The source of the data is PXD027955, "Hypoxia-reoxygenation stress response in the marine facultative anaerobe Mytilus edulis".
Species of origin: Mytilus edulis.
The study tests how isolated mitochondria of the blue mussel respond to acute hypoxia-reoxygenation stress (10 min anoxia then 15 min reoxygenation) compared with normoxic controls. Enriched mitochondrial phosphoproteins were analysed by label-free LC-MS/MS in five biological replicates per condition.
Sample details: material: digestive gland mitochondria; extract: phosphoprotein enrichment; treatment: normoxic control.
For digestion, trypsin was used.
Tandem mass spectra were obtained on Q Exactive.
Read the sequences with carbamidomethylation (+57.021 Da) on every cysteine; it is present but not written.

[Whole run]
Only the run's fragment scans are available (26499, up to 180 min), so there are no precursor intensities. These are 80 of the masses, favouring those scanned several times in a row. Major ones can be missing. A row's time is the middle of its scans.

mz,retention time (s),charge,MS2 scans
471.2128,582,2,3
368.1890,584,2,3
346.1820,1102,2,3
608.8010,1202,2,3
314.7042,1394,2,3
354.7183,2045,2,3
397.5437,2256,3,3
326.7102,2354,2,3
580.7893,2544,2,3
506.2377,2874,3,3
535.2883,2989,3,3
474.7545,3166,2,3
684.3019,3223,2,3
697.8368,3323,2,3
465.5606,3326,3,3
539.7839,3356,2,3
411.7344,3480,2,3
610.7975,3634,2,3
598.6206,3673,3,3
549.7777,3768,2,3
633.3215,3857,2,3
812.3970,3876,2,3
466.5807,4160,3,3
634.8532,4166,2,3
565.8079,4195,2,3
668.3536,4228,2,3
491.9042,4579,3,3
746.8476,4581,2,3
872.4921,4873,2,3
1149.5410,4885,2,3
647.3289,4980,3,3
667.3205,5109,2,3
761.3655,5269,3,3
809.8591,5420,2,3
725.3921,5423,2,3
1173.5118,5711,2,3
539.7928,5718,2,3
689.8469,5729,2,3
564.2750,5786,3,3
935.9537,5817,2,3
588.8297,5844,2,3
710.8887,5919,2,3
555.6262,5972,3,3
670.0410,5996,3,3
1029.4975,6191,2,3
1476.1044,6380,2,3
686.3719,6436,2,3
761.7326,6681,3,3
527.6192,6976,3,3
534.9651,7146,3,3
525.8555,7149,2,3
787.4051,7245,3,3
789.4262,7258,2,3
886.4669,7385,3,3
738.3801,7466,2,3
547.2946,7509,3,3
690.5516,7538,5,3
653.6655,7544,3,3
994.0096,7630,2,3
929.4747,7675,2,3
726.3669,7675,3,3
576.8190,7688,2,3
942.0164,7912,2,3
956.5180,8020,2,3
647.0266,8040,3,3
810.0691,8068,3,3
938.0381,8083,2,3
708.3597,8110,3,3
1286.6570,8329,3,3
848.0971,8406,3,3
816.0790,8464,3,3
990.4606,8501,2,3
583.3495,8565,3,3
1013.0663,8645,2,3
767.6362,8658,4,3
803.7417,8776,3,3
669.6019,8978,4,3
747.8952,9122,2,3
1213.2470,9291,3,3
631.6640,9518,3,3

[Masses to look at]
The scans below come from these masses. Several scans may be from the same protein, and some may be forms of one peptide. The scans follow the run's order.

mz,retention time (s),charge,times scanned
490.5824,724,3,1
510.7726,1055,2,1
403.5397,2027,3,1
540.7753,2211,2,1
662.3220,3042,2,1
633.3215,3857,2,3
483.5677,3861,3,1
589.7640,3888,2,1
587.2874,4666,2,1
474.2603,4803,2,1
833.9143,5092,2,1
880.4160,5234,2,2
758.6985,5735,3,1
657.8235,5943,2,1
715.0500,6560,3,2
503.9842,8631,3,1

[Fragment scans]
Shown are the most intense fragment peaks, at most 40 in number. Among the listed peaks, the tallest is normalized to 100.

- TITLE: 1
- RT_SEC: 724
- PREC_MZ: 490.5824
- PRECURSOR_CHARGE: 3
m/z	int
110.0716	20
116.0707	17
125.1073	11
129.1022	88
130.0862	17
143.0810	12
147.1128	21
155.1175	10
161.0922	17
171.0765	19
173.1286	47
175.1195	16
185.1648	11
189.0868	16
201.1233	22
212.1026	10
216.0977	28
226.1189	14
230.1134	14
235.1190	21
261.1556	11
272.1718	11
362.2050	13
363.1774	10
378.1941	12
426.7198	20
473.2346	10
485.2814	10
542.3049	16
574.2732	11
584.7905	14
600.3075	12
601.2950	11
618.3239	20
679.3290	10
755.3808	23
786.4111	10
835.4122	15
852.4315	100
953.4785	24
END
Ions assigned: {"H immonium": 110.0716, "y1-18": 129.1022, "y1-17": 130.0862, "y1": 147.1128, "internal-ST-28": 161.0922, "internal-ST-18": 171.0765, "a2": 173.1286, "internal-ST": 189.0868, "b2": 201.1233, "internal-QT-18": 212.1026, "internal-SQ": 216.0977, "internal-QT": 230.1134, "internal-PH": 235.1190, "y2": 261.1556, "y3": 362.2050, "internal-PHQ": 363.1774, "y6^2+": 378.1941, "b8^2+": 426.7198, "y4-17": 473.2346, "y10^2+": 584.7905, "b6-18": 600.3075, "y5-17": 601.2950, "y5": 618.3239, "y6": 755.3808, "y7-17": 835.4122, "b8": 852.4315, "y8": 953.4785}
First choice: LSTSQTPHQQTNK
Reliability: 99%
Source protein: carnitine O-palmitoyltransferase (MEDL_21585, A0A8S3RGG0)

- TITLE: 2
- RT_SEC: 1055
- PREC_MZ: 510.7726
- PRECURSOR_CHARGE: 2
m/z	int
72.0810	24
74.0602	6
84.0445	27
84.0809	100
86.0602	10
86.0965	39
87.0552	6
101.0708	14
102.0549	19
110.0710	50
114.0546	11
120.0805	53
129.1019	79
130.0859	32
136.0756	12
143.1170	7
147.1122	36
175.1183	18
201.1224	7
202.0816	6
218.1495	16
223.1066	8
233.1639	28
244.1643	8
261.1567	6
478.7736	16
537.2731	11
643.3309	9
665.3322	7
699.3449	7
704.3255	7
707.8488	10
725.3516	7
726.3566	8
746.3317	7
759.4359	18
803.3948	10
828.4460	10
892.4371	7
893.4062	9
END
Ions assigned: {"V immonium": 72.0810, "E-18 immonium": 84.0445, "K-17 immonium": 84.0809, "L/I immonium": 86.0965, "E immonium": 102.0549, "y1-18": 129.1019, "y1-17": 130.0859, "y1": 147.1122, "y2-17": 201.1224, "y2": 218.1495, "precursor-64^2+": 478.7736, "b6": 704.3255, "b7": 803.3948, "y8-64": 828.4460, "y8": 892.4371}
First choice: KGLM[Oxidation]EEVAK
Reliability: 99%
Source protein: Large ribosomal subunit protein eL24 (MEDL_51854, A0A8S3U0X8)

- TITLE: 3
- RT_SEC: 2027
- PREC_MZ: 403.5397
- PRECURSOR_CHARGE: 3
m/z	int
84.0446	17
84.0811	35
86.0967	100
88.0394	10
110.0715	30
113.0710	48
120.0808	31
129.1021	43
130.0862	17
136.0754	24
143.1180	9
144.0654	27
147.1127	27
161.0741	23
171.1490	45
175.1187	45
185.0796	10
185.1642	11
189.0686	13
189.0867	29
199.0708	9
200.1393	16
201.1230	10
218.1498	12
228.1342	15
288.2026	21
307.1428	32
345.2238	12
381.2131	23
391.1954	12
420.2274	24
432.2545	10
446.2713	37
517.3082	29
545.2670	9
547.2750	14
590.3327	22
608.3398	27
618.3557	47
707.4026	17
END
Ions assigned: {"E-18 immonium": 84.0446, "K-17 immonium": 84.0811, "L/I immonium": 86.0967, "D immonium": 88.0394, "H immonium": 110.0715, "F immonium": 120.0808, "Y immonium": 136.0754, "y1": 175.1187, "y6^2+": 381.2131, "y3": 432.2545, "y4": 547.2750}
First choice: HFYTLDKER
Reliability: 98%
Source protein: DHKTD1 (MEDL_4531, A0A8S3Q1K2)

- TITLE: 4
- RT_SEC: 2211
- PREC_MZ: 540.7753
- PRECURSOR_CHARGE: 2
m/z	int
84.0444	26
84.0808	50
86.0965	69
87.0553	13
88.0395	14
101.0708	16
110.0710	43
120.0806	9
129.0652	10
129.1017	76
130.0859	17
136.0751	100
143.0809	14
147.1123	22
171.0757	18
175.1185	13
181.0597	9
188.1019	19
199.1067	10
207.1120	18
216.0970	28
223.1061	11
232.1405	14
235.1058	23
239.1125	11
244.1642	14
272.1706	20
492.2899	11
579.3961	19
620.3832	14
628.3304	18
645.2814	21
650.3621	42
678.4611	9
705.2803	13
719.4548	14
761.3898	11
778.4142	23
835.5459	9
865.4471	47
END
Ions assigned: {"Q-17 immonium": 84.0444, "L/I immonium": 86.0965, "a1": 87.0553, "Q immonium": 101.0708, "F immonium": 120.0806, "y1": 175.1185, "a2": 188.1019, "b2": 216.0970, "y2": 232.1405, "y4": 492.2899, "y6": 650.3621, "y7-17": 761.3898, "y7": 778.4142, "y8": 865.4471}
First choice: NTSQGTFIGR
Reliability: 99%
Source protein: RASA1 (MEDL_58062, A0A8S3UQZ3)

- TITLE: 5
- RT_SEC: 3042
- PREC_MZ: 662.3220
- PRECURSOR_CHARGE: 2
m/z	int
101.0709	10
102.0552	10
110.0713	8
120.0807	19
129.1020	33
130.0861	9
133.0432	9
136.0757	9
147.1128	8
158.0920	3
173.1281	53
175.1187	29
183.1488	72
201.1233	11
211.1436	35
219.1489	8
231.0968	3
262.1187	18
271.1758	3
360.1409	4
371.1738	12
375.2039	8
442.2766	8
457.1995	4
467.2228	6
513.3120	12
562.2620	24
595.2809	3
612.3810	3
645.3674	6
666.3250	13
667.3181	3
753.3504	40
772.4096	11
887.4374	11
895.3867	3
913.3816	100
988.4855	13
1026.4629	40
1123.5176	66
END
Ions assigned: {"Q immonium": 101.0709, "E immonium": 102.0552, "C(cam) immonium": 133.0432, "Y immonium": 136.0757, "y1-17": 158.0920, "a2": 173.1281, "y1": 175.1187, "internal-PL-28": 183.1488, "b2": 201.1233, "internal-PL": 211.1436, "internal-PLC": 371.1738, "y7^2+": 457.1995, "y3": 467.2228, "y9^2+": 562.2620, "y4": 595.2809, "y5": 666.3250, "y6": 753.3504, "y7": 913.3816, "y8": 1026.4629, "y9": 1123.5176}
First choice: TVPLCSAQYER
Reliability: 99%
Source protein: carnitine O-palmitoyltransferase (MEDL_21585, A0A8S3RGG0)

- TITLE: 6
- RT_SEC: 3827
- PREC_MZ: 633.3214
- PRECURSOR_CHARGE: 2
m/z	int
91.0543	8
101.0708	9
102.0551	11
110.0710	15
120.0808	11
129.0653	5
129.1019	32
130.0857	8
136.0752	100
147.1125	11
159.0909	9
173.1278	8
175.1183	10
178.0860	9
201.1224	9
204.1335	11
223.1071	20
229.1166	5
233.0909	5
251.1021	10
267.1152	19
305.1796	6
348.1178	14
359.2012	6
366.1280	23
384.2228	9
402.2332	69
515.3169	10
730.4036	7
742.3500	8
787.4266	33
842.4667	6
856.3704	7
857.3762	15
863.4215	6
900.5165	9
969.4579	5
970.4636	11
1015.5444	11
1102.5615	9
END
Ions assigned: {"Q immonium": 101.0708, "y1-18": 129.1019, "y1-17": 130.0857, "Y immonium": 136.0752, "y1": 147.1125, "internal-DL-28": 201.1224, "y2": 204.1335, "a2": 223.1071, "internal-DL": 229.1166, "b2-18": 233.0909, "b2": 251.1021, "y3": 305.1796, "b3-18": 348.1178, "b3": 366.1280, "y4-18": 384.2228, "y4": 402.2332, "y5": 515.3169, "y7": 730.4036, "y8": 787.4266, "y9": 900.5165, "y10": 1015.5444, "y11": 1102.5615}
First choice: YSDLGSQLPTGK
Reliability: 99%
Source protein: Uncharacterized protein (MEDL_66668, A0A8S3VEZ7)

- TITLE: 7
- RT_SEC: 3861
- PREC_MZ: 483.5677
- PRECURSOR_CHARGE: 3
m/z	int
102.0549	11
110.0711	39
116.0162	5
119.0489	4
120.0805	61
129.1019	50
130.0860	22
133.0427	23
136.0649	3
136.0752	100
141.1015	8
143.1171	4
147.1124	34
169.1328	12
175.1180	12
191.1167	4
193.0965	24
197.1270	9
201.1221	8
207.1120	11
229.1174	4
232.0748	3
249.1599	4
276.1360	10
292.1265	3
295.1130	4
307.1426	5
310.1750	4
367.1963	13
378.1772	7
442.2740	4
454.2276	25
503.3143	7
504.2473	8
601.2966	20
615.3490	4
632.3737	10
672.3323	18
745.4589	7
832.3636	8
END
Ions assigned: {"E immonium": 102.0549, "F immonium": 120.0805, "y1-18": 129.1019, "y1-17": 130.0860, "C(cam) immonium": 133.0427, "Y immonium": 136.0752, "y1": 147.1124, "internal-VE-28": 201.1221, "internal-VE": 229.1174, "internal-CA": 232.0748, "b2": 276.1360, "internal-FSG": 292.1265, "y2": 310.1750, "y3": 367.1963, "y4": 454.2276, "b4": 504.2473, "y5": 601.2966, "y6": 672.3323, "y7": 832.3636}
First choice: M[Oxidation]KVELCAFSGYK
Reliability: 99%
Source protein: Large ribosomal subunit protein eL24 (MEDL_51854, A0A8S3U0X8)

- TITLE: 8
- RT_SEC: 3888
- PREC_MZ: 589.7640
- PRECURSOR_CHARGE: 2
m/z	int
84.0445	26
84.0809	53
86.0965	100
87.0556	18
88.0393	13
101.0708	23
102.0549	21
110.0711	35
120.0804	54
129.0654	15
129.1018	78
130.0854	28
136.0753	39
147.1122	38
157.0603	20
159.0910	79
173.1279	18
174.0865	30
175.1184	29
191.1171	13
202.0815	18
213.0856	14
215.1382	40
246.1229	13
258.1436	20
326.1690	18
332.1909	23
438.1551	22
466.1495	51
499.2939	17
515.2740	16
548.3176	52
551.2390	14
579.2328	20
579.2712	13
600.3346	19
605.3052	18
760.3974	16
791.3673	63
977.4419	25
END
Ions assigned: {"E-18 immonium": 84.0445, "K-17 immonium": 84.0809, "a1": 87.0556, "Q immonium": 101.0708, "E immonium": 102.0549, "y1-18": 129.1018, "y1-17": 130.0854, "y1": 147.1122, "W immonium": 159.0910, "a2": 174.0865, "b2": 202.0815, "y2-17": 258.1436, "y3": 332.1909, "y5": 605.3052, "y7": 791.3673, "y8": 977.4419}
First choice: NSWGESWGQK
Reliability: 99%
Source protein: CTSL (MEDL_9886, A0A8S3QII9)

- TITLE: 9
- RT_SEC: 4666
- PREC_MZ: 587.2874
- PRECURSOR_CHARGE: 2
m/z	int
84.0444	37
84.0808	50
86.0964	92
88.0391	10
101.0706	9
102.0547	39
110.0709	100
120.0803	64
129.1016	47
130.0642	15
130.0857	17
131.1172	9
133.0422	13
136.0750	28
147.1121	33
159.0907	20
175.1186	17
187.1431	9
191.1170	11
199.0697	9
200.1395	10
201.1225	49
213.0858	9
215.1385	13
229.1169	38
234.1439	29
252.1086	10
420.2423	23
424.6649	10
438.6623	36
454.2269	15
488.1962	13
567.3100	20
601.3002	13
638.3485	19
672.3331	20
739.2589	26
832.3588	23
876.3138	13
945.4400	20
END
Against scan 7, this peptide measures about 275.12 Da lighter. The peaks in common include scan 7's y1, y4, y5, y6 and y7.
Ions assigned: {"E-18 immonium": 84.0444, "K-17 immonium": 84.0808, "L/I immonium": 86.0964, "E immonium": 102.0547, "F immonium": 120.0803, "y1-18": 129.1016, "y1-17": 130.0857, "C(cam) immonium": 133.0422, "Y immonium": 136.0750, "y1": 147.1121, "a2": 201.1225, "b2": 229.1169, "y4": 454.2269, "y5": 601.3002, "y6": 672.3331, "y7": 832.3588, "y8": 945.4400}
First choice: VELCAFSGYK
Reliability: 90%
Source protein: Large ribosomal subunit protein eL24 (MEDL_51854, A0A8S3U0X8)

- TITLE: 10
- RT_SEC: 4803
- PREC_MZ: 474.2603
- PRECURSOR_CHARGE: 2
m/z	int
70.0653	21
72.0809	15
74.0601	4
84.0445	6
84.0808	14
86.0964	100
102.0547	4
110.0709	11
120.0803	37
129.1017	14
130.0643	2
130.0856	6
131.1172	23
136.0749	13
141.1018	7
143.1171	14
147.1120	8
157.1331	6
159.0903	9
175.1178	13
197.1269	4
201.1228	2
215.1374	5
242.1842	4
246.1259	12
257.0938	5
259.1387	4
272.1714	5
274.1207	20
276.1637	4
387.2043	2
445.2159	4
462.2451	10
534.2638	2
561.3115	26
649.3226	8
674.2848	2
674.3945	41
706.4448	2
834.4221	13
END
Ions assigned: {"V immonium": 72.0809, "T immonium": 74.0601, "L/I immonium": 86.0964, "W immonium": 159.0903, "y1": 175.1178, "a2": 246.1259, "y2-17": 259.1387, "b2": 274.1207, "y2": 276.1637, "b3": 387.2043, "y3-17": 445.2159, "y3": 462.2451, "y4": 561.3115, "y5": 674.3945, "y6": 834.4221}
First choice: LCIVWTR
Reliability: 99%
Source protein: EH domain-binding protein 1-like protein 1,EH domain-binding protein 1 (MEDL_37971, A0A8S3T1M5)

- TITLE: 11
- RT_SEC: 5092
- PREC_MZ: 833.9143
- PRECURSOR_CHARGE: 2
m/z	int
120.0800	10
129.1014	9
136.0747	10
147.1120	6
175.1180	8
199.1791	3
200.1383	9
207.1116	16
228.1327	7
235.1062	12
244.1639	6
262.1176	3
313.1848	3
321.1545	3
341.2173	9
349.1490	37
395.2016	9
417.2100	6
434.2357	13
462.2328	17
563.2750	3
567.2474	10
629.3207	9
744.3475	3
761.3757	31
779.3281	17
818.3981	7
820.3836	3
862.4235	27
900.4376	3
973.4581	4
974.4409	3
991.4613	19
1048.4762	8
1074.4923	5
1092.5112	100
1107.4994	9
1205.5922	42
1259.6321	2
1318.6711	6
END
Ions assigned: {"F immonium": 120.0800, "y1": 175.1180, "internal-NL-28": 200.1383, "a2": 207.1116, "internal-NL": 228.1327, "b2": 235.1062, "internal-FN": 262.1176, "a3": 321.1545, "internal-NLI": 341.2173, "b3": 349.1490, "y4-17": 417.2100, "y4": 434.2357, "b4": 462.2328, "y5": 563.2750, "y7-17": 744.3475, "y7": 761.3757, "y8": 862.4235, "y9-18": 973.4581, "y9-17": 974.4409, "y9": 991.4613, "y10-18": 1074.4923, "y10": 1092.5112, "y11": 1205.5922, "y12": 1318.6711}
First choice: SFNLITETPTETASR
Reliability: 99%
Source protein: RASA1 (MEDL_58062, A0A8S3UQZ3)

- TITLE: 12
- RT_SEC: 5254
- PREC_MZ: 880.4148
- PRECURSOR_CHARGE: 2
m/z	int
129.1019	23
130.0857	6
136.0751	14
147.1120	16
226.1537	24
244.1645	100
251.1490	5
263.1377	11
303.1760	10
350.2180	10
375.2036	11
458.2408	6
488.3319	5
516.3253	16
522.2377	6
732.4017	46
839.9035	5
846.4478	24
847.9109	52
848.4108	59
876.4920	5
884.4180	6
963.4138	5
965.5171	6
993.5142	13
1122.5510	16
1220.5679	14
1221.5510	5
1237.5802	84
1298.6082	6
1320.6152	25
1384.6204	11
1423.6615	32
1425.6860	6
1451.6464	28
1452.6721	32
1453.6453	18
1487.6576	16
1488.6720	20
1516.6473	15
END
Ions assigned: none
First choice: unassigned
Several fragments fit a peptide of similar m/z: RVFITDNFEDM[Oxidation]MPK, charge 2, m/z 879.91; its peaks: y1 147.1120, y2 244.1645, y3 375.2036, b4 516.3253, y4 522.2377, b6 732.4017, b7 846.4478, b8 993.5142, b9 1122.5510, b10 1237.5802, b11 1384.6204

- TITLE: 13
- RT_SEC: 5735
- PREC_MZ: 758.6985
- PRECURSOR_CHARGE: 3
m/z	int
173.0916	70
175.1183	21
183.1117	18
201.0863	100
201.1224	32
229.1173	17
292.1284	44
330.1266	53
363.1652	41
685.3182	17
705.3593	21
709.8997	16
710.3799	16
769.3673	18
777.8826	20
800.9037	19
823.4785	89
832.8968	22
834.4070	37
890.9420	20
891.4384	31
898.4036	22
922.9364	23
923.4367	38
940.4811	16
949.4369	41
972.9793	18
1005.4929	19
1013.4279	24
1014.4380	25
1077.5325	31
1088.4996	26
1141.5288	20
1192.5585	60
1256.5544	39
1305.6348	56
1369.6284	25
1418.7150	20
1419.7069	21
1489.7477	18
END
Ions assigned: {"a2": 173.0916, "y1": 175.1183, "b2": 201.0863, "b3": 330.1266, "internal-YQA": 363.1652, "y11^2+": 685.3182, "y6-64": 705.3593, "y6": 769.3673, "y14-17^2+": 832.8968, "y7-64": 834.4070, "y15-64^2+": 890.9420, "y15-64^2+ M+1": 891.4384, "y7": 898.4036, "y15^2+": 922.9364, "y15^2+ M+1": 923.4367, "y8-64": 949.4369, "y8": 1013.4279, "y8 M+1": 1014.4380, "y9-64": 1077.5325, "y9": 1141.5288, "y10-64": 1192.5585, "y10": 1256.5544, "y11-64": 1305.6348, "y11": 1369.6284, "y12-64": 1418.7150, "y12-64 M+1": 1419.7069, "y13-64": 1489.7477}
First choice: AEEVYQAIIDKDESNM[Oxidation]FVR selected as M+1
Reliability: 95%
Source protein: ER membrane protein complex subunit 2 (MEDL_30555, A0A8S3SE89)

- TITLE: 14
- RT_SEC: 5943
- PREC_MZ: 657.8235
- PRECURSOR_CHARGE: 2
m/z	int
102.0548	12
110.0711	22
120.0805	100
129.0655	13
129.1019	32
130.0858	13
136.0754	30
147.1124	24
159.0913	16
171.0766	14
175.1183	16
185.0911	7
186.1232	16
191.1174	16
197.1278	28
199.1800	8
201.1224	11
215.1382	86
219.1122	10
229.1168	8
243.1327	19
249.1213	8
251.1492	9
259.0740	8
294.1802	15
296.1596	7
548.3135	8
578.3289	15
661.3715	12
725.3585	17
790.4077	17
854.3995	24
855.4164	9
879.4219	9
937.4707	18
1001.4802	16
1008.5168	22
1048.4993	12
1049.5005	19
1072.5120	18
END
Ions assigned: {"a1": 102.0548, "F immonium": 120.0805, "y1-18": 129.1019, "y1-17": 130.0858, "y1": 147.1124, "internal-AF-28": 191.1174, "a2": 215.1382, "internal-AF": 219.1122, "b2": 243.1327, "y2": 294.1802, "b3-18": 296.1596, "y5": 578.3289, "y6": 725.3585, "y7-64": 790.4077, "y7": 854.3995, "y8-64": 937.4707, "y8": 1001.4802, "y9-64": 1008.5168, "y9": 1072.5120}
First choice: EIAFEM[Oxidation]GNLFK
Reliability: 99%
Source protein: Adk (MEDL_29459, A0A8S3S612)

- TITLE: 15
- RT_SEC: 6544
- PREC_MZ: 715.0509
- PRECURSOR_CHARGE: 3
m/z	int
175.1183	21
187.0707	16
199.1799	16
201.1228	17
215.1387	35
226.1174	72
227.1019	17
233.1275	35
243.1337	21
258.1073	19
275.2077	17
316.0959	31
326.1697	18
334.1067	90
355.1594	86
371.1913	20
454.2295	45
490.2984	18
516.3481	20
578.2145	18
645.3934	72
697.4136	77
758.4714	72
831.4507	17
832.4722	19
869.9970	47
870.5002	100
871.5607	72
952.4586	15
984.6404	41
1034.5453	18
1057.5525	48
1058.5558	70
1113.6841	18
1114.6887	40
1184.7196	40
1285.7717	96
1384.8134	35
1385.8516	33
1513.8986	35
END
Ions assigned: {"b2": 187.0707, "internal-VT": 201.1228, "internal-EL-28": 215.1387, "internal-PQ": 226.1174, "internal-EL": 243.1337, "internal-QE": 258.1073, "y2": 275.2077, "b3-18": 316.0959, "b3": 334.1067, "internal-PQE": 355.1594, "internal-IEQ": 371.1913, "internal-PQEV": 454.2295, "y4": 516.3481, "y5": 645.3934, "y6": 758.4714, "y15^2+": 869.9970, "y7": 871.5607, "y8": 984.6404, "y18-18^2+": 1034.5453, "y9": 1113.6841, "y10": 1184.7196, "y11": 1285.7717, "y12": 1384.8134, "y13": 1513.8986}
First choice: GEM[Oxidation]APQEVTAELLIEQIKK
Reliability: 99%
Source protein: Adk (MEDL_29459, A0A8S3S612)

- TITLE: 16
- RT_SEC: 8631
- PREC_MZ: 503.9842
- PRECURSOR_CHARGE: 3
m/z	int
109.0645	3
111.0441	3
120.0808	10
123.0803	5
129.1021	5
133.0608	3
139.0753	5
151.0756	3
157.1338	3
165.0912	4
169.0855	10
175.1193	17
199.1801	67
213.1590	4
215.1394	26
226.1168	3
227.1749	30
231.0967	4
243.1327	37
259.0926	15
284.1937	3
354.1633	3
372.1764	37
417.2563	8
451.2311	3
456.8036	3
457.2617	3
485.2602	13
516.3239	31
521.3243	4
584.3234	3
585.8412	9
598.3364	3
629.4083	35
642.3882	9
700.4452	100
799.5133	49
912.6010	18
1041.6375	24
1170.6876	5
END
Ions assigned: {"y1": 175.1193, "a2": 199.1801, "internal-LV": 213.1590, "internal-LE-28": 215.1394, "b2": 227.1749, "internal-EE-28": 231.0967, "internal-LE": 243.1327, "internal-EE": 259.0926, "internal-LEE-18": 354.1633, "internal-LEE": 372.1764, "y3": 417.2563, "y8^2+": 456.8036, "internal-LLEE": 485.2602, "y4": 516.3239, "y9^2+": 521.3243, "y10^2+": 585.8412, "b5": 598.3364, "y5": 629.4083, "y11^2+": 642.3882, "y6": 700.4452, "y7": 799.5133, "y8": 912.6010, "y9": 1041.6375, "y10": 1170.6876}
First choice: LLLEELVAIVNKR
Reliability: 99%
Source protein: EH domain-binding protein 1-like protein 1,EH domain-binding protein 1 (MEDL_37971, A0A8S3T1M5)

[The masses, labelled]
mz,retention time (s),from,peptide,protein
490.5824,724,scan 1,LSTSQTPHQQTNK,carnitine O-palmitoyltransferase (A0A8S3RGG0)
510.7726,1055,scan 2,KGLM[Oxidation]EEVAK,Large ribosomal subunit protein eL24 (A0A8S3U0X8)
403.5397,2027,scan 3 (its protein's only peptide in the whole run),HFYTLDKER,DHKTD1 (A0A8S3Q1K2) (rests on one peptide)
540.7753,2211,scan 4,NTSQGTFIGR,RASA1 (A0A8S3UQZ3)
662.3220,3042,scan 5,TVPLCSAQYER,carnitine O-palmitoyltransferase (A0A8S3RGG0)
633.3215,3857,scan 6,YSDLGSQLPTGK,Uncharacterized protein (A0A8S3VEZ7)
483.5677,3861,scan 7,M[Oxidation]KVELCAFSGYK,Large ribosomal subunit protein eL24 (A0A8S3U0X8)
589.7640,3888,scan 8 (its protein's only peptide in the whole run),NSWGESWGQK,CTSL (A0A8S3QII9) (rests on one peptide)
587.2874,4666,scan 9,VELCAFSGYK,Large ribosomal subunit protein eL24 (A0A8S3U0X8)
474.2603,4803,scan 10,LCIVWTR,"EH domain-binding protein 1-like protein 1,EH domain-binding protein 1 (A0A8S3T1M5)"
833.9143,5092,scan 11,SFNLITETPTETASR,RASA1 (A0A8S3UQZ3)
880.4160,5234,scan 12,not assigned,-
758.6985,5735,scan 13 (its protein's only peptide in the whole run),AEEVYQAIIDKDESNM[Oxidation]FVR selected as M+1,ER membrane protein complex subunit 2 (A0A8S3SE89) (rests on one peptide)
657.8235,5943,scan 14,EIAFEM[Oxidation]GNLFK,Adk (A0A8S3S612)
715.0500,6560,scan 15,GEM[Oxidation]APQEVTAELLIEQIKK,Adk (A0A8S3S612)
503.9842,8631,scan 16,LLLEELVAIVNKR,"EH domain-binding protein 1-like protein 1,EH domain-binding protein 1 (A0A8S3T1M5)"

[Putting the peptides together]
- Scans 1 and 5: 2 peptides of carnitine O-palmitoyltransferase (MEDL_21585, A0A8S3RGG0). These scans cover residues 240-250 and 642-654 of its 728 residues.
- Scans 2, 7 and 9: 3 peptides of Large ribosomal subunit protein eL24 (MEDL_51854, A0A8S3U0X8). These scans cover residues 1-12 and 61-69 of its 154 residues.
- Scans 4 and 11: 2 peptides of RASA1 (MEDL_58062, A0A8S3UQZ3). These scans cover residues 316-325 and 773-787 of its 879 residues.
- Scans 10 and 16: 2 peptides of EH domain-binding protein 1-like protein 1,EH domain-binding protein 1 (MEDL_37971, A0A8S3T1M5). These scans cover residues 39-45 and 1068-1080 of its 1112 residues.
- Scans 14 and 15: 2 peptides of Adk (MEDL_29459, A0A8S3S612). These scans cover residues 338-348 and 482-500 of its 845 residues.